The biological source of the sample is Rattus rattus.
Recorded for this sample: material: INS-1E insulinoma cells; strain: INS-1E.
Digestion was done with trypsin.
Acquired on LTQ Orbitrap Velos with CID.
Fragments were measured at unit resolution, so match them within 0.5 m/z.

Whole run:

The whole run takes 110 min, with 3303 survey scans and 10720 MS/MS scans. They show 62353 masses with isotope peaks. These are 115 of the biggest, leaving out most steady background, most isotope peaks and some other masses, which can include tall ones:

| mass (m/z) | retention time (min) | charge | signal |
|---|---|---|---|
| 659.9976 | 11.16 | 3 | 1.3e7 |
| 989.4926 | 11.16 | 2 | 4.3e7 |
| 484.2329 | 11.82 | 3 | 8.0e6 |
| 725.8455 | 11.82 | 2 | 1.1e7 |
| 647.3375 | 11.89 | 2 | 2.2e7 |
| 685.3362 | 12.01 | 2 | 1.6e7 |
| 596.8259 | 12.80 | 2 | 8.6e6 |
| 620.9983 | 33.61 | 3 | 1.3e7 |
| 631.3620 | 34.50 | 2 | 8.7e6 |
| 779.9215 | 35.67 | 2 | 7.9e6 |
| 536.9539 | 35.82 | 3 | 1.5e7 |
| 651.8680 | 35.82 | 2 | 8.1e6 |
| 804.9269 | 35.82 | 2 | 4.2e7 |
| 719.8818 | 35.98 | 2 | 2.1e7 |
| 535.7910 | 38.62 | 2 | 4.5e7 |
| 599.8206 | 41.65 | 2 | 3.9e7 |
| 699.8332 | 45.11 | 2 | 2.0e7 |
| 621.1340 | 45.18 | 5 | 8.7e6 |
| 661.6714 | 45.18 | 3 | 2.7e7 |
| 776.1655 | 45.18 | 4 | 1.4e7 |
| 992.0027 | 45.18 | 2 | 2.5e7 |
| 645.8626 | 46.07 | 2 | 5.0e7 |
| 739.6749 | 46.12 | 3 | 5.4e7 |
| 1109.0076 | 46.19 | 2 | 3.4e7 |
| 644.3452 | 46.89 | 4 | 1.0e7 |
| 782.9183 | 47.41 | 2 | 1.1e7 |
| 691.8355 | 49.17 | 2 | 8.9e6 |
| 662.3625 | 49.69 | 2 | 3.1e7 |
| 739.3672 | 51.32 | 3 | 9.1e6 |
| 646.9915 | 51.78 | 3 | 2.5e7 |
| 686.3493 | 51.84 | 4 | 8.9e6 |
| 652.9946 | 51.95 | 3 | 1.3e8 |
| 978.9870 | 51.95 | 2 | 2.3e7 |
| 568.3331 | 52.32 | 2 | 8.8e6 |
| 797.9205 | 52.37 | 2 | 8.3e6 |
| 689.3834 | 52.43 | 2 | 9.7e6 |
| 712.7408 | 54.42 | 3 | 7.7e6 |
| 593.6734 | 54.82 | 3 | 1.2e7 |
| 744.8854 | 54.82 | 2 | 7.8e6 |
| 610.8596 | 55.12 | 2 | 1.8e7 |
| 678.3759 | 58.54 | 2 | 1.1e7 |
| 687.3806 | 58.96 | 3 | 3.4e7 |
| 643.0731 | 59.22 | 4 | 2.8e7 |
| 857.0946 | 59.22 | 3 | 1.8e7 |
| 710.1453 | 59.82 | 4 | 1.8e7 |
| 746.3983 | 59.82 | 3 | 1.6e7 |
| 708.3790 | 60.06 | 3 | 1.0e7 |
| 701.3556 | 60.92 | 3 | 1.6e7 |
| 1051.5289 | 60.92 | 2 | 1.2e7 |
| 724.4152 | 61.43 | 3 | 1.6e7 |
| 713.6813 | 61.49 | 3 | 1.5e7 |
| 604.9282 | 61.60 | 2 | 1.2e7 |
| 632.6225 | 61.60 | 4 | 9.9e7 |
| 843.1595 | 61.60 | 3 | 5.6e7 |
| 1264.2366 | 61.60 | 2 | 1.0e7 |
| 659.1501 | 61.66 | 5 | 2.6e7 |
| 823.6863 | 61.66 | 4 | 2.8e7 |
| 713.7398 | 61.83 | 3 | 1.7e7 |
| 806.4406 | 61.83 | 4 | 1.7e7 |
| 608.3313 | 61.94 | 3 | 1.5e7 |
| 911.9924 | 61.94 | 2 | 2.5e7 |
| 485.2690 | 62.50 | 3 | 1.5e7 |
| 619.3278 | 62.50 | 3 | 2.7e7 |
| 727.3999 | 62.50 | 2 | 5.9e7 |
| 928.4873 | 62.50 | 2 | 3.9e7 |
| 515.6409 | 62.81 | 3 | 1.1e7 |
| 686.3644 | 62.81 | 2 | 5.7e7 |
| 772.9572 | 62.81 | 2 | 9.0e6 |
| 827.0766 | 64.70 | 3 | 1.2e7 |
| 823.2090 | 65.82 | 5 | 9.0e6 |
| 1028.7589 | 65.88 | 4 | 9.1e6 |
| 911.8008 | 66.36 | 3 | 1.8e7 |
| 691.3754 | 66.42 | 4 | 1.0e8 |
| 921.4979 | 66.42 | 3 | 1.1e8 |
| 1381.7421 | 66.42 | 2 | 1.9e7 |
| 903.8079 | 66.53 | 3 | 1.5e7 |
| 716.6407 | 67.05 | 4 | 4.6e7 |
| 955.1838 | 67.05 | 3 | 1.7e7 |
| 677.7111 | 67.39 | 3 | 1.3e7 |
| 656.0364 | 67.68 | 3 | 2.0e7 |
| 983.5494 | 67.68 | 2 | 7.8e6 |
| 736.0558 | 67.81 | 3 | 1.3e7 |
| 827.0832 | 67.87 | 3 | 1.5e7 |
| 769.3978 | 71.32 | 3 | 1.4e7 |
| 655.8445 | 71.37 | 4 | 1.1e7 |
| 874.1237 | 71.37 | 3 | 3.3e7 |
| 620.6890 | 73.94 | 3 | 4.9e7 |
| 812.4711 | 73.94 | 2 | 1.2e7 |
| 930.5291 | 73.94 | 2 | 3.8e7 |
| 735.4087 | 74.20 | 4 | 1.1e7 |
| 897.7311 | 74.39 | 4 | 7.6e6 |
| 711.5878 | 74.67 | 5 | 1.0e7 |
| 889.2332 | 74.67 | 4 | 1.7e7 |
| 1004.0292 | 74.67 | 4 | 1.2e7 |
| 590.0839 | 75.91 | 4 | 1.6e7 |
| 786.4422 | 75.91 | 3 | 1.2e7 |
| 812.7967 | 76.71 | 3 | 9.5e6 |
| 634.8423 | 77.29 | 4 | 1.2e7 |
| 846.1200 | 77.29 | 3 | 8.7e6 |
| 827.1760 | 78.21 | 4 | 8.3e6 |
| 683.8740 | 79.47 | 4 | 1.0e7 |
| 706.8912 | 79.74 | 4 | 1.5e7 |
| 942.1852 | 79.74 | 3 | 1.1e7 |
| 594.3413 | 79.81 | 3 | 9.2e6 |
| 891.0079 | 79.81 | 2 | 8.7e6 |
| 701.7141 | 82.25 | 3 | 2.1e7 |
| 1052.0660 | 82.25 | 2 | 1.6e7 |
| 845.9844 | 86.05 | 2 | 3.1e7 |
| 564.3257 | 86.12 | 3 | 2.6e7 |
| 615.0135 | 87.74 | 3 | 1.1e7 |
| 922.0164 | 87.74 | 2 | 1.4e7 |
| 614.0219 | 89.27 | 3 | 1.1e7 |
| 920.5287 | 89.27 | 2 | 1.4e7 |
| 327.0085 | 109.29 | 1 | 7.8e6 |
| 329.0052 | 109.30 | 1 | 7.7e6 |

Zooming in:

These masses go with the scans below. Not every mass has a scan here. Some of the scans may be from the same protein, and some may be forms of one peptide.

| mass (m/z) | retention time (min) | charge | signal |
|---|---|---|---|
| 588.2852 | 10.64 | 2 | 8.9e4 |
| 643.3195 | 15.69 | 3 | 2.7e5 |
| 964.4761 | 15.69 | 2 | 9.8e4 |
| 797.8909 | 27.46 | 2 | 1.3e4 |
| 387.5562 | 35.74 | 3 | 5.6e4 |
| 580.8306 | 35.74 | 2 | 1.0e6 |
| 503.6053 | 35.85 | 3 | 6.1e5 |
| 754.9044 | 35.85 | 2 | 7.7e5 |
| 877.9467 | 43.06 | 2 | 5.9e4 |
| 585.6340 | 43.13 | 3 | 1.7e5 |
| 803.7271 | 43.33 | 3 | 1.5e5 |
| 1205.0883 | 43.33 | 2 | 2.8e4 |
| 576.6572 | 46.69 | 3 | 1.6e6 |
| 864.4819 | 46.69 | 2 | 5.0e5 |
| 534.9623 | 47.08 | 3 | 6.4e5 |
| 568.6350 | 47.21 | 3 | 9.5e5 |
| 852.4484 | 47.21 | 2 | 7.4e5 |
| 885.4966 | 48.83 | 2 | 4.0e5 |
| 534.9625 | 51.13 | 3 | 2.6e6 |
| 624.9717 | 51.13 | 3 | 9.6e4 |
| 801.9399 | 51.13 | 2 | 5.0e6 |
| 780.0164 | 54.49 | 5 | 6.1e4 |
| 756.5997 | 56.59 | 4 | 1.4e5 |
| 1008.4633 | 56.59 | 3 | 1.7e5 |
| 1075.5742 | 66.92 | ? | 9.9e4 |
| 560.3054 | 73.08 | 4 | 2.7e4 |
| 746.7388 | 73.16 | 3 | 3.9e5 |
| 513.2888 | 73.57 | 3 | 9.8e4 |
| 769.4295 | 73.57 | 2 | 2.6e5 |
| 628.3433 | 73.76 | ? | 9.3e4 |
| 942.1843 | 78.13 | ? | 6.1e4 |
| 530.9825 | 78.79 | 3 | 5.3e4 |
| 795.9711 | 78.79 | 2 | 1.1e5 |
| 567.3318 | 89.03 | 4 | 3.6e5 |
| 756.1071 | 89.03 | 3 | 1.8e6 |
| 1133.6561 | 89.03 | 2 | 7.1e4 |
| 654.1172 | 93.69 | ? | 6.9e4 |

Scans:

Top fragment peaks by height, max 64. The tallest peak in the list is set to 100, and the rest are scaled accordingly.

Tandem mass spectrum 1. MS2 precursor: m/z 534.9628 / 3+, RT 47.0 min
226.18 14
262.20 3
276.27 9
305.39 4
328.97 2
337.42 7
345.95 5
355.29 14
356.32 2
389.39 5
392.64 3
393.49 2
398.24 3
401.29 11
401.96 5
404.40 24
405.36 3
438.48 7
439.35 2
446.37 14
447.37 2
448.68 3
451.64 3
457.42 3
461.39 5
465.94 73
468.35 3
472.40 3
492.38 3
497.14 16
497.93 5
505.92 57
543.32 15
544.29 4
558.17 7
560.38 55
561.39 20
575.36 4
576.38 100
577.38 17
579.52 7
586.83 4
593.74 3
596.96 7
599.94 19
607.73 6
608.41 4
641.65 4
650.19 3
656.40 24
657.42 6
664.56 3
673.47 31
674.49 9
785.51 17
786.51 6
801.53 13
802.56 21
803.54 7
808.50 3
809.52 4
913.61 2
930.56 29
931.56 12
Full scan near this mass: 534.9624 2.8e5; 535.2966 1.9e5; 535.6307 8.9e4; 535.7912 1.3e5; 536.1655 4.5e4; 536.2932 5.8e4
Interpretation: (itraq8)-VGDPQELNGITR (0.99)
Protein: Fatty acid synthase (Fasn, P12785, Rattus norvegicus)
Interpreted peaks:
mz,ion
276.27,y2
389.39,y3
401.96,y7++
404.40,b1
405.36,b1 isotope
446.37,y4
447.37,y4 isotope
461.39,b2
465.94,y8++ or b6++
543.32,y5-NH3
544.29,y5-NH3 isotope
560.38,y5
561.39,y5 isotope
576.38,b3
577.38,b3 isotope
656.40,y6-NH3 or b4-NH3
673.47,y6 or b4
785.51,y7-NH3
786.51,y7-NH3 isotope
801.53,b5
802.56,y7
803.54,y7 isotope
930.56,y8 or b6

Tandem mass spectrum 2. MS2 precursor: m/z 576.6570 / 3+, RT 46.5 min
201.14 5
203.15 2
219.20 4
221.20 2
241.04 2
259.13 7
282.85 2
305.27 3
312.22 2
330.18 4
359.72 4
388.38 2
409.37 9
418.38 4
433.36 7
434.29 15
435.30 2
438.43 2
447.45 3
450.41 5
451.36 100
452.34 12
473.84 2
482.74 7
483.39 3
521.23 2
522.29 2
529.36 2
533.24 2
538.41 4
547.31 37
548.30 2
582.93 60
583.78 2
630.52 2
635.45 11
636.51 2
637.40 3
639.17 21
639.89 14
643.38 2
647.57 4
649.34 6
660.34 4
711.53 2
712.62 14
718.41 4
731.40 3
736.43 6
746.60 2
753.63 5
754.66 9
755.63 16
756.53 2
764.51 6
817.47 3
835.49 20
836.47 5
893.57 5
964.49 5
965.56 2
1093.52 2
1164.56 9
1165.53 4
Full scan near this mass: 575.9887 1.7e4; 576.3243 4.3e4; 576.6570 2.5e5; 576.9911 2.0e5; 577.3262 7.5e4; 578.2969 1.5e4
Interpretation: (itraq8)-ESQSVEEALK(itraq8) (0.99)
Protein: GMP synthase [glutamine-hydrolyzing] (Gmps, Q4V7C6, Rattus norvegicus)
Interpreted peaks:
mz,ion
282.85,y2++
409.37,b5-H2O++
418.38,b5++
433.36,y1-H2O
434.29,b1
435.30,b1 isotope
447.45,y5++
451.36,y1
452.34,y1 isotope
473.84,b6-H2O++
482.74,b6++
538.41,b7-H2O++
547.31,b7++
582.93,b8++
635.45,y3
636.51,y3 isotope
639.17,b9++ or y9-H2O++
649.34,b3
718.41,b4-H2O
736.43,b4
764.51,y4
817.47,b5-H2O
835.49,b5
836.47,b5 isotope
893.57,y5
964.49,b6
965.56,b6 isotope
1093.52,b7
1164.56,b8
1165.53,b8 isotope

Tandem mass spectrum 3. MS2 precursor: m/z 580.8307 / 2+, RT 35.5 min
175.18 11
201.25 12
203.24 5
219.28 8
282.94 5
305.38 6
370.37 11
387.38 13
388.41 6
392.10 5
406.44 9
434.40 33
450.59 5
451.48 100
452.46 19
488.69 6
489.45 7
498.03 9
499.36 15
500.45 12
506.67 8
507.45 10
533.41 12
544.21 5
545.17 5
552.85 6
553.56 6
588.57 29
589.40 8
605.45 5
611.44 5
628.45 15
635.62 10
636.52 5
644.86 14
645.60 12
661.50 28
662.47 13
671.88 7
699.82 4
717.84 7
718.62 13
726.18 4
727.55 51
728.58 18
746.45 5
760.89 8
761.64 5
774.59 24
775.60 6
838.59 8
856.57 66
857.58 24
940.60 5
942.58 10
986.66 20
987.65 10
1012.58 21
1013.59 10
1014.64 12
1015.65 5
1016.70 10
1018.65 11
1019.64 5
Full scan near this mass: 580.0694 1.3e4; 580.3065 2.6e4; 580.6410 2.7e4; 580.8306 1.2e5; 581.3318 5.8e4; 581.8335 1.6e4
Interpretation: (itraq8)-EVQLPDR (0.98)
Protein: Insulin-degrading enzyme (Ide, P35559, Rattus norvegicus)
Interpreted peaks:
mz,ion
175.18,y1
370.37,y3-NH3
387.38,y3
406.44,a1
434.40,b1
533.41,b2
611.44,y5-NH3
628.45,y5
661.50,b3
662.47,b3 isotope
727.55,y6
728.58,y6 isotope
774.59,b4
775.60,b4 isotope
986.66,b6
987.65,b6 isotope

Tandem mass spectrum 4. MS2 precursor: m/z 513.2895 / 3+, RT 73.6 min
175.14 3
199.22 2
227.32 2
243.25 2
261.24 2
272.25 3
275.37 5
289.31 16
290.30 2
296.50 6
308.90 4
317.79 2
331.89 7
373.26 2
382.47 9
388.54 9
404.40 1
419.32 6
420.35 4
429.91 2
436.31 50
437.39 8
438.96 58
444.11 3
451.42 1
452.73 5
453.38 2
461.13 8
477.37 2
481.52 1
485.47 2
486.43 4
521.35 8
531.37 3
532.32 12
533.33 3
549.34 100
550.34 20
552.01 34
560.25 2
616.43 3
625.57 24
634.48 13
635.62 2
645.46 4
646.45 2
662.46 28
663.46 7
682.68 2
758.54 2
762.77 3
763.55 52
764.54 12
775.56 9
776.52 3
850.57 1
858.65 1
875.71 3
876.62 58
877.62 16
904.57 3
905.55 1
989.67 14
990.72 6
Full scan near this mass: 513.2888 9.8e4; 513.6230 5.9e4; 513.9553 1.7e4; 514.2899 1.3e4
Interpretation: (itraq8)-DTLELLLM(ox)NR (0.99)
Protein: Ankrd49 protein (Ankrd49, B1WC29, Rattus norvegicus)
Interpreted peaks:
mz,ion
175.14,y1
272.25,y2-NH3
275.37,y4++
289.31,y2
331.89,y5++
382.47,b4++
388.54,y6++
419.32,y3-NH3
420.35,b1
436.31,y3
437.39,y3 isotope
438.96,b5++
486.43,b6-H2O++
521.35,b2
531.37,y4-H2O
532.32,y4-NH3
533.33,y4-NH3 isotope
549.34,y4
550.34,y4 isotope
552.01,b7++
625.57,b8++
634.48,b3
635.62,b3 isotope
645.46,y5-NH3
646.45,y5-NH3 isotope
662.46,y5
663.46,y5 isotope
682.68,b9++
758.54,y6-NH3
763.55,b4
764.54,b4 isotope
775.56,y6
776.52,y6 isotope
876.62,b5
877.62,b5 isotope
904.57,y7
905.55,y7 isotope
989.67,b6
990.72,b6 isotope

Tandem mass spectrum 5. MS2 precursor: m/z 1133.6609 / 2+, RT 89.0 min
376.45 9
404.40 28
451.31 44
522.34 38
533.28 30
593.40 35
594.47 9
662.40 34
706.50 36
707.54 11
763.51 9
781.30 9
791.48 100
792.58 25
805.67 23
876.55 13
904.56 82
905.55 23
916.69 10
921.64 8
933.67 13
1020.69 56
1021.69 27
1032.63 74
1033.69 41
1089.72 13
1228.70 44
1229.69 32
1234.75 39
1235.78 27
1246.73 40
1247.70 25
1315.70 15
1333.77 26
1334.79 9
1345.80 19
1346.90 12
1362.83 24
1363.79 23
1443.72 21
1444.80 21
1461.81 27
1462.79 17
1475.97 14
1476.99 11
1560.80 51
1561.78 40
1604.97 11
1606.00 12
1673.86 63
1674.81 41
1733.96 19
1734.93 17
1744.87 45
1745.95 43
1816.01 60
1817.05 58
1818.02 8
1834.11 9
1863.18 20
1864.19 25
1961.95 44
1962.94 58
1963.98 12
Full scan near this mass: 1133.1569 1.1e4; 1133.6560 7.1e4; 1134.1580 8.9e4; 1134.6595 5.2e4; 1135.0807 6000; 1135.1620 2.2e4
Interpretation: (itraq8)-VEEEIQTLSQVLAAK(itraq8) (0.99)
Protein: Tumor protein D52 (Tpd52, A0ABK0LBP7, Rattus norvegicus)
Interpreted peaks:
mz,ion
404.40,b1
451.31,y1
522.34,y2
533.28,b2
593.40,y3
594.47,y3 isotope
662.40,b3
706.50,y4
707.54,y4 isotope
763.51,a4
791.48,b4
792.58,b4 isotope
805.67,y5
876.55,a5
904.56,b5
905.55,b5 isotope
933.67,y6
1020.69,y7
1021.69,y7 isotope
1032.63,b6
1033.69,b6 isotope
1228.70,b8-H2O
1229.69,b8-H2O isotope
1234.75,y9
1235.78,y9 isotope
1246.73,b8
1247.70,b8 isotope
1315.70,b9-H2O
1333.77,b9
1334.79,b9 isotope
1345.80,y10-NH3
1346.90,y10-NH3 isotope
1362.83,y10
1363.79,y10 isotope
1443.72,b10-H2O
1444.80,b10-NH3
1461.81,b10
1462.79,b10 isotope
1475.97,y11
1476.99,y11 isotope
1560.80,b11
1561.78,b11 isotope
1604.97,y12
1606.00,y12 isotope
1673.86,b12
1674.81,b12 isotope
1733.96,y13
1734.93,y13 isotope
1744.87,b13
1745.95,b13 isotope
1816.01,b14
1817.05,b14 isotope
1863.18,y14
1864.19,y14 isotope

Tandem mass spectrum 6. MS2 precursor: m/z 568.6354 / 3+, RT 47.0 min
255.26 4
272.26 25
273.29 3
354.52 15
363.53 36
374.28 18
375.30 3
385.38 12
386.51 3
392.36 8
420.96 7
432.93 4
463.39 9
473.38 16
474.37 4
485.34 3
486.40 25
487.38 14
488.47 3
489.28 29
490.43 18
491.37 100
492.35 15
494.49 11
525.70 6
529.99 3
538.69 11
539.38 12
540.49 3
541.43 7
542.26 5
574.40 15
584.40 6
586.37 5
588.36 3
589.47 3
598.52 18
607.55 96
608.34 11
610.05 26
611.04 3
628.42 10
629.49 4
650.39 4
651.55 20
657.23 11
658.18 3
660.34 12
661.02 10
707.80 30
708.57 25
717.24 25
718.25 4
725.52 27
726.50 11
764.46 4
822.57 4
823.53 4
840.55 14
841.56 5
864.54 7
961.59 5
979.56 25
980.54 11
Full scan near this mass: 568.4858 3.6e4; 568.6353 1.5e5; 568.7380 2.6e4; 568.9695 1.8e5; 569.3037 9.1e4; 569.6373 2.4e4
Interpretation: (itraq8)-SVPEM(ox)DPAATIPR (0.99)
Protein: Target of myb1 like 2 membrane trafficking protein (Tom1l2, A0A8I5ZP70, Rattus norvegicus)
Interpreted peaks:
mz,ion
255.26,y2-NH3
272.26,y2
363.53,y7++
385.38,y3
386.51,y3 isotope
392.36,b1
420.96,y8++
463.39,a2
473.38,b2-H2O
474.37,b2-H2O isotope
485.34,y9-H2O++
486.40,y4
491.37,b2
492.35,b2 isotope
494.49,y9++
574.40,b8++
588.36,b3
598.52,y11-H2O++
607.55,y11++
610.05,b9++
628.42,y6
629.49,y6 isotope
651.55,b10-H2O++
657.23,y12++
660.34,b10++
707.80,b11-H2O++
717.24,b11++
725.52,y7
726.50,y7 isotope
822.57,y8-H2O
823.53,y8-NH3
840.55,y8
841.56,y8 isotope
864.54,b5
961.59,b6-H2O
979.56,b6
980.54,b6 isotope

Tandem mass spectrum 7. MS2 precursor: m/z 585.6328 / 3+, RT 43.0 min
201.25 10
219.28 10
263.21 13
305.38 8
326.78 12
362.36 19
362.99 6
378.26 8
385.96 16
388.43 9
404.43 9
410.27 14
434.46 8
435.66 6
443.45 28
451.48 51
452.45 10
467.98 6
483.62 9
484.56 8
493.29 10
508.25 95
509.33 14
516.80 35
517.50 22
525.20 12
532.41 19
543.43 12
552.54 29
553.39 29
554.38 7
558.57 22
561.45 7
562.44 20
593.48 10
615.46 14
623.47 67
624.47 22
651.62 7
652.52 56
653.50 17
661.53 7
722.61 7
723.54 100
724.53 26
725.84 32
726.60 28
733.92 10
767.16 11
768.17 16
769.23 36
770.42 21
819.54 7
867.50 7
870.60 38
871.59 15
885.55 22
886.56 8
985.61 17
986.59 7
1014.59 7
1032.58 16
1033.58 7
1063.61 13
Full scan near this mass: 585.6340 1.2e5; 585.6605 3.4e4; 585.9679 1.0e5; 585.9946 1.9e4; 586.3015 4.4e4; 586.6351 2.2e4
Interpretation: (itraq8)-TM(ox)VAFDM(ox)DGK(itraq8) (0.99)
Protein: N-alpha-acetyltransferase 35, NatC auxiliary subunit (Naa35, Q6DKG0, Rattus norvegicus)
Interpreted peaks:
mz,ion
385.96,y4++
434.46,y5-H2O++ or y1-NH3
443.45,y5++
451.48,y1
452.45,y1 isotope
493.29,b6++
516.80,y6++
552.54,y7++
553.39,b2
554.38,b2 isotope
615.46,b8-H2O++
623.47,y3
652.52,b3
653.50,b3 isotope
723.54,b4
724.53,b4 isotope
867.50,y5-H2O
870.60,b5
871.59,b5 isotope
885.55,y5
886.56,y5 isotope
985.61,b6
986.59,b6 isotope
1014.59,y6-H2O
1032.58,y6
1033.58,y6 isotope

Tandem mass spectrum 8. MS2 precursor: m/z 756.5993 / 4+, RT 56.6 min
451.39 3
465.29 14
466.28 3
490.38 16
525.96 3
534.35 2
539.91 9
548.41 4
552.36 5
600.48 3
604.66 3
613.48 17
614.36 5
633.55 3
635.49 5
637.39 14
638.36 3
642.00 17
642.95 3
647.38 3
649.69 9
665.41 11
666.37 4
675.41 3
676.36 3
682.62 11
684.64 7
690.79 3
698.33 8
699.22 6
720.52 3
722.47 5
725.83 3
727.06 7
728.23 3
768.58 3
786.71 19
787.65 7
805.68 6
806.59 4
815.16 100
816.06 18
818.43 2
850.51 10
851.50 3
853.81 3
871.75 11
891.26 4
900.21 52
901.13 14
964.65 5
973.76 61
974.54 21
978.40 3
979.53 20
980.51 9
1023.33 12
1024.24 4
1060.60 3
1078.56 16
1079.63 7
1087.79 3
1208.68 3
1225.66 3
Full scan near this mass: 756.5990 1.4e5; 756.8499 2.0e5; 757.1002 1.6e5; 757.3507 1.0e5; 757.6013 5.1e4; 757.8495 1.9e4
Interpretation: (itraq8)-C(cam)SLGQEVM(ox)GIGSSQDEC(cam)EVPVHER (0.99)
Protein: Tankyrase 1 binding protein 1 (Tnks1bp1, D3ZF26, Rattus norvegicus)
Interpreted peaks:
mz,ion
465.29,b1
466.28,b1 isotope
534.35,b2-H2O
539.91,b7++
552.36,b2
613.48,b8++
637.39,y5
638.36,y5 isotope
642.00,b9++
647.38,b3-H2O
649.69,y17+++
665.41,b3
666.37,b3 isotope
682.62,y18+++
722.47,b4
786.71,y13++
815.16,y14++
850.51,b5
851.50,b5 isotope
871.75,y15++
900.21,y16++
973.76,y17++
979.53,b6
980.51,b6 isotope
1023.33,y18++
1060.60,b7-H2O
1078.56,b7
1079.63,b7 isotope
1225.66,b8

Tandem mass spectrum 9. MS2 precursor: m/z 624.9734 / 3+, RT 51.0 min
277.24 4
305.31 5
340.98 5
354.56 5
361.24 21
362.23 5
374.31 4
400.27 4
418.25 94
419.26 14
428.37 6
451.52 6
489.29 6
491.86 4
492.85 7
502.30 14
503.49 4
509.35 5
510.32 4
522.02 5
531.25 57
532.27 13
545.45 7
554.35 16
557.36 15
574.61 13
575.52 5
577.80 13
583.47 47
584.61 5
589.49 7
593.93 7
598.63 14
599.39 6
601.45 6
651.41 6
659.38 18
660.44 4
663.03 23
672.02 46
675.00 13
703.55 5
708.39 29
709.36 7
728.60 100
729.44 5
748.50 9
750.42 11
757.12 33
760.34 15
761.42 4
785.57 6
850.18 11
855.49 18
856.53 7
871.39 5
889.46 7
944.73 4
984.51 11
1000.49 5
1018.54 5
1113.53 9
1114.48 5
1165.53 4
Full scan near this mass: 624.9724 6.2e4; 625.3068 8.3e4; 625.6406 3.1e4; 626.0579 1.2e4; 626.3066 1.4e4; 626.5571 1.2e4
Interpretation: not identified

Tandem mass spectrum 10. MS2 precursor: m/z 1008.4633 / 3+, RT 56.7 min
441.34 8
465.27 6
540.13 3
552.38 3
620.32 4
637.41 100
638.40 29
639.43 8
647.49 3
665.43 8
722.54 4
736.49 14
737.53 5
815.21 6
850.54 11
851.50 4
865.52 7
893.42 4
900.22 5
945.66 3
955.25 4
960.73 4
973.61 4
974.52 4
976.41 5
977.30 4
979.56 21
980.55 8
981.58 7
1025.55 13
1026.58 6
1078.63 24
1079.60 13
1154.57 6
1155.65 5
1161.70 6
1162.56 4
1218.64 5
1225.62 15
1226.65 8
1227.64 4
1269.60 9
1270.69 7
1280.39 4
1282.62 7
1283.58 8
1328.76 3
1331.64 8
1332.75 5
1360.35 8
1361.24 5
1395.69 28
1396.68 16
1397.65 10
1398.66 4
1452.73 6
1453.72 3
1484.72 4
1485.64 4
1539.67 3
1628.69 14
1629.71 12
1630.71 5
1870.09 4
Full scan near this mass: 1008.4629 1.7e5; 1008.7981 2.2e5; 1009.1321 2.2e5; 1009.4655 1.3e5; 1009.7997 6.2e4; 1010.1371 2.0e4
Same neutral mass as scan 8, in a different charge state and at about the same time. Shared peaks include scan 8's b5, b6, b7, b8, y5, y14++, y16++ and y17++.
Interpretation: (itraq8)-C(cam)SLGQEVM(ox)GIGSSQDEC(cam)EVPVHER (0.99)
Protein: Tankyrase 1 binding protein 1 (Tnks1bp1, D3ZF26, Rattus norvegicus)
Interpreted peaks:
mz,ion
441.34,y3
465.27,b1
552.38,b2
620.32,y5-NH3
637.41,y5
638.40,y5 isotope
647.49,b3-H2O
665.43,b3
722.54,b4
736.49,y6
737.53,y6 isotope
815.21,y14++
850.54,b5
851.50,b5 isotope
865.52,y7
900.22,y16++
973.61,y17++
979.56,b6
980.55,b6 isotope
1025.55,y8
1026.58,y8 isotope
1078.63,b7
1079.60,b7 isotope
1154.57,y9
1155.65,y9 isotope
1225.62,b8
1226.65,b8 isotope
1269.60,y10
1270.69,y10 isotope
1280.39,y23++
1282.62,b9
1395.69,b10
1396.68,b10 isotope
1397.65,y11
1398.66,y11 isotope
1452.73,b11
1453.72,b11 isotope
1484.72,y12
1485.64,y12 isotope
1539.67,b12
1628.69,y14
1629.71,y14 isotope

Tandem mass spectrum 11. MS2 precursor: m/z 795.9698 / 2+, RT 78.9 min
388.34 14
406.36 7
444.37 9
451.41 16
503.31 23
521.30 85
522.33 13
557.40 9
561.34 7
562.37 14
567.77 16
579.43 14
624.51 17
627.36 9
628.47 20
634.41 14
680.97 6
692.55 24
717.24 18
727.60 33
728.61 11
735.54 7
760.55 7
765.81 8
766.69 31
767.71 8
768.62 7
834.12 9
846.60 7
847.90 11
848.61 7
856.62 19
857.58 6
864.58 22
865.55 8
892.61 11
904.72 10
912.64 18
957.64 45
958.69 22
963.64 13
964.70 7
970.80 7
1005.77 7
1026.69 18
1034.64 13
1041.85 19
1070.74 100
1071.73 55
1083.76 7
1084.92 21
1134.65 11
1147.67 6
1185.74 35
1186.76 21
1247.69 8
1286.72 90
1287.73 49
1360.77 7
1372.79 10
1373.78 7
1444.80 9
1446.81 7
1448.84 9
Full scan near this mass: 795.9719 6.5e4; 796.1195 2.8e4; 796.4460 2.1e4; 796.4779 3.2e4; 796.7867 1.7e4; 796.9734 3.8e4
Interpretation: (itraq8)-TDITEVALGVLR (0.99)
Protein: NADPH:adrenodoxin oxidoreductase, mitochondrial (Fdxr, P56522, Rattus norvegicus)
Interpreted peaks:
mz,ion
406.36,b1
444.37,y4
503.31,b2-H2O
521.30,b2
522.33,b2 isotope
557.40,y5
628.47,y6
634.41,b3
727.60,y7
728.61,y7 isotope
735.54,b4
846.60,b5-H2O
856.62,y8
857.58,y8 isotope
864.58,b5
865.55,b5 isotope
957.64,y9
958.69,y9 isotope
963.64,b6
964.70,b6 isotope
1034.64,b7
1070.74,y10
1071.73,y10 isotope
1147.67,b8
1185.74,y11

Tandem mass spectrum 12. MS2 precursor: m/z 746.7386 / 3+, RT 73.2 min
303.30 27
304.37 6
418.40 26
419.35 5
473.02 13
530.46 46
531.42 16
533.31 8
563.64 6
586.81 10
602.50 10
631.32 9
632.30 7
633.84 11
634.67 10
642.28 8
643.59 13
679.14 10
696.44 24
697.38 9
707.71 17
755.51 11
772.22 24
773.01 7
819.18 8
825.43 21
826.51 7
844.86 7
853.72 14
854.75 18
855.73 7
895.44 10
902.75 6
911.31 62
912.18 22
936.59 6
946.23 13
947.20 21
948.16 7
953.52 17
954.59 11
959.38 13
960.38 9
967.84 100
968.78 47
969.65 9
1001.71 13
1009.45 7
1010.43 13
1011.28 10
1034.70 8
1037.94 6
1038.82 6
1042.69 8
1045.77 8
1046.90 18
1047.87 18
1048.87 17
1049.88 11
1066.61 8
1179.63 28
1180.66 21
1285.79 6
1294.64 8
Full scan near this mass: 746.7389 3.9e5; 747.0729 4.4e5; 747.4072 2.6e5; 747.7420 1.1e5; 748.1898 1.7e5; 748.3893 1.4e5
Interpretation: (itraq8)-LLAARDDLLQEYTEQR (0.99)
Protein: Supervillin (Svil, A0A8I6GFU3, Rattus norvegicus)
Interpreted peaks:
mz,ion
303.30,y2
418.40,b1
419.35,b1 isotope
473.02,b6++
530.46,b7++
533.31,y4
586.81,b8++
602.50,b3
643.59,b9++
696.44,y5
697.38,y5 isotope
707.71,b10++
772.22,b11++
819.18,y13++
825.43,y6
826.51,y6 isotope
853.72,b12++
854.75,y14++
911.31,y15++
953.52,y7
954.59,y7 isotope
1042.69,b7-NH3
1066.61,y8
1179.63,y9
1180.66,y9 isotope
1285.79,b9
1294.64,y10

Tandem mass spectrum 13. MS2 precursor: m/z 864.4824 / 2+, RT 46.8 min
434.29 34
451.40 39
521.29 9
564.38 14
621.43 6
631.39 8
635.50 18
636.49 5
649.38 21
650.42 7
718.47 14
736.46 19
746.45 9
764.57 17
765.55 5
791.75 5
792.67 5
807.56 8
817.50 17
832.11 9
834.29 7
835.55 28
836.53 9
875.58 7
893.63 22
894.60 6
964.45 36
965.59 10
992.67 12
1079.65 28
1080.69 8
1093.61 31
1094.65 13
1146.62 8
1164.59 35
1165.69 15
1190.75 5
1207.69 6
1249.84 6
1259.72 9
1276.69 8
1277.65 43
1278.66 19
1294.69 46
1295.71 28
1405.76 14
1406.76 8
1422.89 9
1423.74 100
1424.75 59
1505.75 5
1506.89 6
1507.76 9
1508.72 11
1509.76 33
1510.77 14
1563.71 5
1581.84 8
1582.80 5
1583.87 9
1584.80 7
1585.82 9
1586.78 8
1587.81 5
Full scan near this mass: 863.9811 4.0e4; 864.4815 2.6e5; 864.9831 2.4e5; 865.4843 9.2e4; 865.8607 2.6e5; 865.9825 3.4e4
The same neutral mass as scan 2, at another charge and at about the same time. The peaks in common include scan 2's b5, b6, b7, b8, y1, y3, y4 and y5.
Interpretation: (itraq8)-ESQSVEEALK(itraq8) (0.99)
Protein: GMP synthase [glutamine-hydrolyzing] (Gmps, Q4V7C6, Rattus norvegicus)
Interpreted peaks:
mz,ion
434.29,b1
451.40,y1
521.29,b2
564.38,y2
621.43,a3
631.39,b3-H2O
635.50,y3
636.49,y3 isotope
649.38,b3
650.42,b3 isotope
718.47,b4-H2O
736.46,b4
746.45,y4-H2O
764.57,y4
765.55,y4 isotope
807.56,a5
817.50,b5-H2O
835.55,b5
836.53,b5 isotope
875.58,y5-H2O
893.63,y5
894.60,y5 isotope
964.45,b6
965.59,b6 isotope
992.67,y6
1079.65,y7
1080.69,y7 isotope
1093.61,b7
1094.65,b7 isotope
1146.62,b8-H2O
1164.59,b8
1165.69,b8 isotope
1190.75,y8-NH3
1207.69,y8
1259.72,b9-H2O
1276.69,y9-H2O
1277.65,b9
1278.66,b9 isotope
1294.69,y9
1295.71,y9 isotope

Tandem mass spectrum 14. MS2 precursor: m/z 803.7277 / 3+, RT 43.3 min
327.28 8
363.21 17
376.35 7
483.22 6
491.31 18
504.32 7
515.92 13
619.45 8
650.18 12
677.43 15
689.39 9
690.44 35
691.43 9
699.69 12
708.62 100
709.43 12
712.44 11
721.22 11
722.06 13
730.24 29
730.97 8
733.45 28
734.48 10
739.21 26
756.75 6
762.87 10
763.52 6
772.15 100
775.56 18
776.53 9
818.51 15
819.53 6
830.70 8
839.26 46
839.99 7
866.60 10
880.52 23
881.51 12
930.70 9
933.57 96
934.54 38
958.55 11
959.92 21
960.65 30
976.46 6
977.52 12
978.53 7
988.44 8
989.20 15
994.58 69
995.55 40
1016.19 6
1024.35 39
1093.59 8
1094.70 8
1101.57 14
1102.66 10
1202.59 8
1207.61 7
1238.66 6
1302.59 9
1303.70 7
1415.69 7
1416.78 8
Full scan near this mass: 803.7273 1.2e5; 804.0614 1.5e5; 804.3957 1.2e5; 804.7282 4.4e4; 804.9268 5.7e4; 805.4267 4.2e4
Interpretation: (itraq8)-AQENADPATNVNFNQGASTR (0.99)
Protein: Trophinin (AABR07037520.1, M0R5Z6, Rattus norvegicus)
Interpreted peaks:
mz,ion
363.21,y3
376.35,b1
491.31,y5
504.32,b2
515.92,b7++
619.45,y6
690.44,y13++
708.62,b11++
733.45,y7
734.48,y7 isotope
739.21,y14++
818.51,b5
819.53,b5 isotope
839.26,b13++
880.52,y8
881.51,y8 isotope
933.57,b6
934.54,b6 isotope
959.92,b15++
976.46,y9-H2O
977.52,y9-NH3
978.53,y9-NH3 isotope
988.44,b16++
994.58,y9
995.55,y9 isotope
1024.35,b17++
1093.59,y10
1101.57,b8
1102.66,b8 isotope
1202.59,b9
1207.61,y11
1415.69,b11
1416.78,b11 isotope

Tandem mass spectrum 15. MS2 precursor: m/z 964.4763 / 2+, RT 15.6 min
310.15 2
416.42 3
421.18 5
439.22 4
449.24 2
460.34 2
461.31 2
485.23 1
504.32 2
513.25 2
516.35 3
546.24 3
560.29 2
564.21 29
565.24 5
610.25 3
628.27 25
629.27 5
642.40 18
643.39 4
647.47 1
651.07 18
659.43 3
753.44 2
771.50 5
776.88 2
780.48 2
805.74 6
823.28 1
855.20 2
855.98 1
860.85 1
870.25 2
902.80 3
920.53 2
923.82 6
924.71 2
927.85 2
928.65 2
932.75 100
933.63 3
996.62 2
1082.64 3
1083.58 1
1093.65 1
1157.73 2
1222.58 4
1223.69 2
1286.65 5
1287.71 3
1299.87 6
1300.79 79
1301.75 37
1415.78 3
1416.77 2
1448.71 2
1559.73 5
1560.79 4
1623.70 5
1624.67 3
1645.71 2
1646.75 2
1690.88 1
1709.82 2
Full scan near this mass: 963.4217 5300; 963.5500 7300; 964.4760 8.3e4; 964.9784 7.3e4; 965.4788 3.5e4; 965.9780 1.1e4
Interpretation: (ac)-M(ox)EGHDPK(itraq8)EPEQLR (0.99)
Protein: Heterogeneous nuclear ribonucleoprotein A3-like (LOC120096281, A0ABK0LMP4, Rattus norvegicus)
Interpreted peaks:
mz,ion
416.42,y3
513.25,b4
610.25,b5-H2O
628.27,b5
629.27,b5 isotope
642.40,y5
643.39,y5 isotope
651.07,y8++
753.44,y6-H2O
771.50,y6
1286.65,b8
1287.71,b8 isotope
1300.79,y8
1301.75,y8 isotope
1415.78,y9
1416.77,y9 isotope
1623.70,b11-NH3
1624.67,b11-NH3 isotope

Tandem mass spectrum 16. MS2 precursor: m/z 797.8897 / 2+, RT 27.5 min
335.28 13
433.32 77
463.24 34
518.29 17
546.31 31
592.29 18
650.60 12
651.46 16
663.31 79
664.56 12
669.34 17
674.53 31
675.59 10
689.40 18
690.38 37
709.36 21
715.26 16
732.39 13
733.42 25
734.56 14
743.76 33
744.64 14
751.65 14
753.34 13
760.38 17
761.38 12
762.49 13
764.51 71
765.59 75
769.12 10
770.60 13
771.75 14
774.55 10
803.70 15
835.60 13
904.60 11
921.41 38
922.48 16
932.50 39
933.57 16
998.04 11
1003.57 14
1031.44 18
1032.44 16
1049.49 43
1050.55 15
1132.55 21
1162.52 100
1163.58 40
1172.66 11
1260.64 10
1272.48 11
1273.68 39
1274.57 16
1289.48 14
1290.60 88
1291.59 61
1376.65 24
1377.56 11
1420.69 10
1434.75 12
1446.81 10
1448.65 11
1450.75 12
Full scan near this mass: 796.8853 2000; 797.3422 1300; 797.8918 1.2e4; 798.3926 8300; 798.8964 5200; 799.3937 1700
Interpretation: (itraq8)-QLQEEAEQC(cam)R (0.99)
Protein: FYVE and coiled-coil domain-containing protein 1 (Fyco1, D3Z9D2, Rattus norvegicus)
Interpreted peaks:
mz,ion
335.28,y2
433.32,b1
463.24,y3
546.31,b2
592.29,y4
663.31,y5
674.53,b3
675.59,b3 isotope
921.41,y7
922.48,y7 isotope
932.50,b5
933.57,b5 isotope
1003.57,b6
1031.44,y8-H2O
1049.49,y8
1050.55,y8 isotope
1132.55,b7
1162.52,y9
1163.58,y9 isotope
1260.64,b8
1420.69,b9

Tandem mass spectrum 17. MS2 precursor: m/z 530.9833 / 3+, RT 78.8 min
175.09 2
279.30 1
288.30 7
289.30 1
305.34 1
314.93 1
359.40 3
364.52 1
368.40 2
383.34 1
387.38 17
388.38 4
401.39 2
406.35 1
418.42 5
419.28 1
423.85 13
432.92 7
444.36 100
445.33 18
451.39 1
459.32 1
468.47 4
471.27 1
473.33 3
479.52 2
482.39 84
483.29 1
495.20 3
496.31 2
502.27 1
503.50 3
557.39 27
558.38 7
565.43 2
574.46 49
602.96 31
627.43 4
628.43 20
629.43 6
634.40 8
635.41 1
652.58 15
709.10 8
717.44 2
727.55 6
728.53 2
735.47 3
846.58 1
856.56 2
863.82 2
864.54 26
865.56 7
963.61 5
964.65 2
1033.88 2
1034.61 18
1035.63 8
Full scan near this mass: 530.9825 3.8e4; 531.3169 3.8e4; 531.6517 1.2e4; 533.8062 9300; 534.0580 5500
Same neutral mass as scan 11, at another charge and at about the same time. Shared peaks include scan 11's b5, b6, b7, y4, y5, y6, y7 and y8.
Interpretation: (itraq8)-TDITEVALGVLR (0.99)
Protein: NADPH:adrenodoxin oxidoreductase, mitochondrial (Fdxr, P56522, Rattus norvegicus)
Interpreted peaks:
mz,ion
175.09,y1
288.30,y2
387.38,y3
388.38,y3 isotope
444.36,y4
445.33,y4 isotope
473.33,b6-H2O++
482.39,b6++
557.39,y5
558.38,y5 isotope
574.46,b8++
602.96,b9++
628.43,y6
629.43,y6 isotope
634.40,b3
635.41,b3 isotope
652.58,b10++
709.10,b11++
717.44,b4-H2O
727.55,y7
728.53,y7 isotope
735.47,b4
856.56,y8
864.54,b5
865.56,b5 isotope
963.61,b6
964.65,b6 isotope
1034.61,b7
1035.63,b7 isotope

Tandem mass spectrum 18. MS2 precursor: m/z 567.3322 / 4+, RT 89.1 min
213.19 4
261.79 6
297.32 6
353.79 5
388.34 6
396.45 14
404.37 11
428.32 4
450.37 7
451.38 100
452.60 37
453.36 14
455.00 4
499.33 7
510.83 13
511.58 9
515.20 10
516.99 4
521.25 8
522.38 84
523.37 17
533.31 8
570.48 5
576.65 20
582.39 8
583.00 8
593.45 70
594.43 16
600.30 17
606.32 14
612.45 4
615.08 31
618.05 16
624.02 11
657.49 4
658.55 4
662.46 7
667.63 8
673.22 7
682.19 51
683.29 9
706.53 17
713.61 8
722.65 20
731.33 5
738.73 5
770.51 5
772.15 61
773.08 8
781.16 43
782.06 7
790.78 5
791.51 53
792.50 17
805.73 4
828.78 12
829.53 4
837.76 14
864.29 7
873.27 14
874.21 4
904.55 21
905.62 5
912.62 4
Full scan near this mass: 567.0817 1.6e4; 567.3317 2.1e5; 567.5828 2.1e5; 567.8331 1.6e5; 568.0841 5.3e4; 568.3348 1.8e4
The same neutral mass as scan 5, at another charge and at about the same time. Recurring here: that scan's b3, b4, b5, y1, y2, y3, y4 and y5.
Interpretation: (itraq8)-VEEEIQTLSQVLAAK(itraq8) (0.99)
Protein: Tumor protein D52 (Tpd52, A0ABK0LBP7, Rattus norvegicus)
Interpreted peaks:
mz,ion
261.79,y2++
297.32,y3++
353.79,y4++
396.45,b4++
404.37,b1
451.38,y1
510.83,y7++
522.38,y2
523.37,y2 isotope
533.31,b2
593.45,y3
594.43,y3 isotope
615.08,b8-H2O++
618.05,y9++
624.02,b8++
662.46,b3
667.63,b9++
682.19,y10++
706.53,y4
722.65,b10-H2O++
738.73,y11++
772.15,b11-H2O++
781.16,b11++
791.51,b4
792.50,b4 isotope
805.73,y5
837.76,b12++
873.27,b13++
904.55,b5
905.62,b5 isotope

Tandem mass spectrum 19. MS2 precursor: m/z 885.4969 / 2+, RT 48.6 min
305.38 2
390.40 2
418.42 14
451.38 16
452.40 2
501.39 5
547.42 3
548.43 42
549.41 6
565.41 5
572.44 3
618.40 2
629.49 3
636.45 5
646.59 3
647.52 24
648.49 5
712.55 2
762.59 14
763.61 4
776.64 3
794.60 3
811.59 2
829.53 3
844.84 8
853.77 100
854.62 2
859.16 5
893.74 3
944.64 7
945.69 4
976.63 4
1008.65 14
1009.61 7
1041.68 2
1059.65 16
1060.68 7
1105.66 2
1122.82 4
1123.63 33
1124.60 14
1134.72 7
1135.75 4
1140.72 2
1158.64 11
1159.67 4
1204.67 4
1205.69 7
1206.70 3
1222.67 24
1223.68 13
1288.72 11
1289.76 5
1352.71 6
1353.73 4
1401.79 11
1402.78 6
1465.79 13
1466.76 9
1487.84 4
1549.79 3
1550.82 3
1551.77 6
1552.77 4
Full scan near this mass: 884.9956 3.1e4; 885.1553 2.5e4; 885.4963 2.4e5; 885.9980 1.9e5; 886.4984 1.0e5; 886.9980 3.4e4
Interpretation: (itraq8)-IM(ox)AGTVDDVPK(itraq8) (0.99)
Protein: Malectin (Mlec, Q5FVQ4, Rattus norvegicus)
Interpreted peaks:
mz,ion
390.40,a1
418.42,b1
451.38,y1
452.40,y1 isotope
547.42,b2-H2O
548.43,y2
549.41,y2 isotope
565.41,b2
618.40,b3-H2O
629.49,y3-H2O
636.45,b3
647.52,y3
648.49,y3 isotope
762.59,y4
763.61,y4 isotope
776.64,b5-H2O
794.60,b5
976.63,y6
1008.65,b7
1009.61,b7 isotope
1059.65,y7-H2O
1105.66,b8-H2O
1123.63,b8
1124.60,b8 isotope
1134.72,y8
1135.75,y8 isotope
1204.67,b9-H2O
1205.69,y9
1206.70,y9 isotope
1222.67,b9
1223.68,b9 isotope
1352.71,y10
1353.73,y10 isotope

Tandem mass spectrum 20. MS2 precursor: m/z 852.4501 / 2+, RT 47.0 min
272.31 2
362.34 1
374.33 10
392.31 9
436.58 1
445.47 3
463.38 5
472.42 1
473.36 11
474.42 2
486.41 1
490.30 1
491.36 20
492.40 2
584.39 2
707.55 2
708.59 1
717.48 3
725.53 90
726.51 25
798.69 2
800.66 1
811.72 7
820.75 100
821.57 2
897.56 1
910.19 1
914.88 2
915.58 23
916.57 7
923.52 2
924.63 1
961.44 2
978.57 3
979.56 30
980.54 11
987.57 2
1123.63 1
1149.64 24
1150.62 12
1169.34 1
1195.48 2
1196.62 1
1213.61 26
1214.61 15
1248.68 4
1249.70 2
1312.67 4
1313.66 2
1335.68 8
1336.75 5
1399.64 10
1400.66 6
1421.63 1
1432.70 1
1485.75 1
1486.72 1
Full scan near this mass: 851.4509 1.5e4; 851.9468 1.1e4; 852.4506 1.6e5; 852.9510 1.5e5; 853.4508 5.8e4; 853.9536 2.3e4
Same neutral mass as scan 6, in a different charge state and at about the same time. Recurring here: scan 6's b1, b2, b6 and y7.
Interpretation: (itraq8)-SVPEM(ox)DPAATIPR (0.99)
Protein: Target of myb1 like 2 membrane trafficking protein (Tom1l2, A0A8I5ZP70, Rattus norvegicus)
Interpreted peaks:
mz,ion
392.31,b1
463.38,a2
473.36,b2-H2O
474.42,b2-H2O isotope
491.36,b2
492.40,b2 isotope
707.55,y7-H2O
708.59,y7-H2O isotope
717.48,b4
725.53,y7
726.51,y7 isotope
979.56,b6
980.54,b6 isotope
1213.61,y11
1214.61,y11 isotope
1312.67,y12
1313.66,y12 isotope

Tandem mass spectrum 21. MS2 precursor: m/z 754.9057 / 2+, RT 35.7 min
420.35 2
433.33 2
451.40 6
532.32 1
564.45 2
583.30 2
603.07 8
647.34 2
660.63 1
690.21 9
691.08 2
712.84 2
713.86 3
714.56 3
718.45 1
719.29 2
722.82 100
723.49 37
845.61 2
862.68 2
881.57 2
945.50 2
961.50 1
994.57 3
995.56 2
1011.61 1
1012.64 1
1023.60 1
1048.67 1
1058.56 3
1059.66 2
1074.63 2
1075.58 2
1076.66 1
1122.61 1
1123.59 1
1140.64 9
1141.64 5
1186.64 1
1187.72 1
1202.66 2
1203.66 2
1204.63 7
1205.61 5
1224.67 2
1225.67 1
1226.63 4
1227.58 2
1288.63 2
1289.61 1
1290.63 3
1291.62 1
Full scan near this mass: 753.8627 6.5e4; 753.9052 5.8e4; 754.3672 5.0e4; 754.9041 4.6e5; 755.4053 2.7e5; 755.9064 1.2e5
Interpretation: (ac)-M(ox)DRGEQGLLK(itraq8) (0.90)
Protein: Tumor protein D52 (Tpd52, A0ABK0LBP7, Rattus norvegicus)
Interpreted peaks:
mz,ion
451.40,y1
564.45,y2
603.07,y8++
647.34,b5
1058.56,b9
1059.66,b9 isotope

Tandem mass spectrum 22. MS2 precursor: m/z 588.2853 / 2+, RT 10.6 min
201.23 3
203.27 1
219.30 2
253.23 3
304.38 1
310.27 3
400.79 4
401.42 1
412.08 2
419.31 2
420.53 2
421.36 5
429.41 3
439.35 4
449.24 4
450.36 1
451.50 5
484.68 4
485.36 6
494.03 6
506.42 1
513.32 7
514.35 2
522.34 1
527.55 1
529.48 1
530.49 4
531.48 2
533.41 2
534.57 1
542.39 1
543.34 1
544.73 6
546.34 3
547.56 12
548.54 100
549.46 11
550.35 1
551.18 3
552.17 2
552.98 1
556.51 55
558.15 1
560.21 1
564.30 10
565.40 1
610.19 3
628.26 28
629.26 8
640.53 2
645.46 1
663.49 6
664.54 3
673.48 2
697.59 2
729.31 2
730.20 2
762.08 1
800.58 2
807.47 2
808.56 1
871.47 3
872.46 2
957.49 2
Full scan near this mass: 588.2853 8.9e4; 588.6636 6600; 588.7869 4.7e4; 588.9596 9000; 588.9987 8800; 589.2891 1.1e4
Against scan 15, the neutral mass is about 752.38 Da lighter. Shared peaks include scan 15's b4 and b5. Moved by the same mass: that scan's y8 to 548.54 (y2 here), y9 to 663.49 (y3 here).
Interpretation: (ac)-M(ox)EGHDPK(itraq8) (0.99)
Protein: Heterogeneous nuclear ribonucleoprotein A3-like (LOC120096281, A0ABK0LMP4, Rattus norvegicus)
Interpreted peaks:
mz,ion
400.79,y4++
429.41,y5++
451.50,y1
494.03,y6++
513.32,b4
514.35,b4 isotope
530.49,y2-H2O
548.54,y2
549.46,y2 isotope
628.26,b5
629.26,b5 isotope
663.49,y3
664.54,y3 isotope
800.58,y4

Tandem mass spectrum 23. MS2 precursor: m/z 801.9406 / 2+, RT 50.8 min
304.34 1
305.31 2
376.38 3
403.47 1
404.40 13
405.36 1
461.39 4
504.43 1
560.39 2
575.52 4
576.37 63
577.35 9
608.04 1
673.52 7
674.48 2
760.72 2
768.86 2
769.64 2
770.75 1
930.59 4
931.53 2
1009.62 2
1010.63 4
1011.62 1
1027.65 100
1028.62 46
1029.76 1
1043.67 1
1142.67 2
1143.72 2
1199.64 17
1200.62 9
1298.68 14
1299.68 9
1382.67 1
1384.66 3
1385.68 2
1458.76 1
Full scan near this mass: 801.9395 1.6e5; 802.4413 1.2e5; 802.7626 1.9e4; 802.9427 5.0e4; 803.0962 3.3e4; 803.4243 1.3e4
The same neutral mass as scan 1, in a different charge state, but 4 min later. Recurring here: that scan's b1, b2, b3 and y5.
Interpretation: (itraq8)-VGDPQELNGITR (0.99)
Protein: Fatty acid synthase (Fasn, P12785, Rattus norvegicus)
Interpreted peaks:
mz,ion
376.38,a1
404.40,b1
405.36,b1 isotope
461.39,b2
560.39,y5
576.37,b3
577.35,b3 isotope
1009.62,y9-H2O
1010.63,y9-NH3
1011.62,y9-NH3 isotope
1027.65,y9
1028.62,y9 isotope
1043.67,b7
1199.64,y11
1200.62,y11 isotope

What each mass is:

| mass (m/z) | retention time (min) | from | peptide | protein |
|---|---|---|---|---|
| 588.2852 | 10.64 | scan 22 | (ac)-M(ox)EGHDPK(itraq8) | Heterogeneous nuclear ribonucleoprotein A3-like (A0ABK0LMP4) |
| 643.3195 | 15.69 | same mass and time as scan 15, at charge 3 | (ac)-M(ox)EGHDPK(itraq8)EPEQLR | Heterogeneous nuclear ribonucleoprotein A3-like (A0ABK0LMP4) |
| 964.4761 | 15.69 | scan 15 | (ac)-M(ox)EGHDPK(itraq8)EPEQLR | Heterogeneous nuclear ribonucleoprotein A3-like (A0ABK0LMP4) |
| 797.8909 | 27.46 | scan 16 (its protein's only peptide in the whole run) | (itraq8)-QLQEEAEQC(cam)R | Fyco1 (rests on one peptide) |
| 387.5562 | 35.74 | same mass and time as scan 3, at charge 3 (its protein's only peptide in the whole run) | (itraq8)-EVQLPDR | Ide (rests on one peptide) |
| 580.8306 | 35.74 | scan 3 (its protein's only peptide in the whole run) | (itraq8)-EVQLPDR | Ide (rests on one peptide) |
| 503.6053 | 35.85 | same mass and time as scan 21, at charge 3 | (ac)-M(ox)DRGEQGLLK(itraq8) | Tpd52 |
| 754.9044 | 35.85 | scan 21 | (ac)-M(ox)DRGEQGLLK(itraq8) | Tpd52 |
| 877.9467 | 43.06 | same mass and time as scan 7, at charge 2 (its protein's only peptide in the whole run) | (itraq8)-TM(ox)VAFDM(ox)DGK(itraq8) | Naa35 (rests on one peptide) |
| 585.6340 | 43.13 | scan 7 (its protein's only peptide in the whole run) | (itraq8)-TM(ox)VAFDM(ox)DGK(itraq8) | Naa35 (rests on one peptide) |
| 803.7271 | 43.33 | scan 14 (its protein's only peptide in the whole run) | (itraq8)-AQENADPATNVNFNQGASTR | Trophinin (M0R5Z6) (rests on one peptide) |
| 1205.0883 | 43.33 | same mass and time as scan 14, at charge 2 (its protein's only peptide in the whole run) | (itraq8)-AQENADPATNVNFNQGASTR | Trophinin (M0R5Z6) (rests on one peptide) |
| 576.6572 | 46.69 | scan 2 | (itraq8)-ESQSVEEALK(itraq8) | Gmps |
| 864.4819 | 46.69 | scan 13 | (itraq8)-ESQSVEEALK(itraq8) | Gmps |
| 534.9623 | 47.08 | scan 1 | (itraq8)-VGDPQELNGITR | Fasn |
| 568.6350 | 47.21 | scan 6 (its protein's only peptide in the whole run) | (itraq8)-SVPEM(ox)DPAATIPR | Tom1l2 (rests on one peptide) |
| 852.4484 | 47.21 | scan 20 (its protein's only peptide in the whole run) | (itraq8)-SVPEM(ox)DPAATIPR | Tom1l2 (rests on one peptide) |
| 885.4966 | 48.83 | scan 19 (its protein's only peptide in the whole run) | (itraq8)-IM(ox)AGTVDDVPK(itraq8) | Mlec (rests on one peptide) |
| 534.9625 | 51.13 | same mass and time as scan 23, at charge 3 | (itraq8)-VGDPQELNGITR | Fasn |
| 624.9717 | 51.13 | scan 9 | not assigned | - |
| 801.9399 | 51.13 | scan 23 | (itraq8)-VGDPQELNGITR | Fasn |
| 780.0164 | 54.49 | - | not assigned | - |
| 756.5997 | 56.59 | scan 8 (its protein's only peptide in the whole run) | (itraq8)-C(cam)SLGQEVM(ox)GIGSSQDEC(cam)EVPVHER | Tnks1bp1 (rests on one peptide) |
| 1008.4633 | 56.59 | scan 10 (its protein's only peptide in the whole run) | (itraq8)-C(cam)SLGQEVM(ox)GIGSSQDEC(cam)EVPVHER | Tnks1bp1 (rests on one peptide) |
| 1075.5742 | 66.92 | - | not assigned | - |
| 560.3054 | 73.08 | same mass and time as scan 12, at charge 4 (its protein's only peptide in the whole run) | (itraq8)-LLAARDDLLQEYTEQR | Svil (rests on one peptide) |
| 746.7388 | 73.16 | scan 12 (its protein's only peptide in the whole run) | (itraq8)-LLAARDDLLQEYTEQR | Svil (rests on one peptide) |
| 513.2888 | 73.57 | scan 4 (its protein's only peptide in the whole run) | (itraq8)-DTLELLLM(ox)NR | Ankrd49 (rests on one peptide) |
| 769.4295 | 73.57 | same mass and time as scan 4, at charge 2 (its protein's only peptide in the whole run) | (itraq8)-DTLELLLM(ox)NR | Ankrd49 (rests on one peptide) |
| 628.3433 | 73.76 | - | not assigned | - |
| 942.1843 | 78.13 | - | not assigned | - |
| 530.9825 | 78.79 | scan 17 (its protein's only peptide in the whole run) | (itraq8)-TDITEVALGVLR | Fdxr (rests on one peptide) |
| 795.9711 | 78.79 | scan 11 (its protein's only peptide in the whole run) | (itraq8)-TDITEVALGVLR | Fdxr (rests on one peptide) |
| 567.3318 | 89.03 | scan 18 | (itraq8)-VEEEIQTLSQVLAAK(itraq8) | Tpd52 |
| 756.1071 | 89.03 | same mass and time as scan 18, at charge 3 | (itraq8)-VEEEIQTLSQVLAAK(itraq8) | Tpd52 |
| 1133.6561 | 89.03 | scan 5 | (itraq8)-VEEEIQTLSQVLAAK(itraq8) | Tpd52 |
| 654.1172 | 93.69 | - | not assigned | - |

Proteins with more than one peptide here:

- Scans 5, 18 and 21: 2 peptides of Tumor protein D52 (Tpd52, A0ABK0LBP7, Rattus norvegicus). These scans cover residues 139-148 and 184-198 of its 346 residues.
- Scans 15 and 22: 2 peptides of Heterogeneous nuclear ribonucleoprotein A3-like (LOC120096281, A0ABK0LMP4, Rattus norvegicus). These scans cover residues 1-13 of its 357 residues.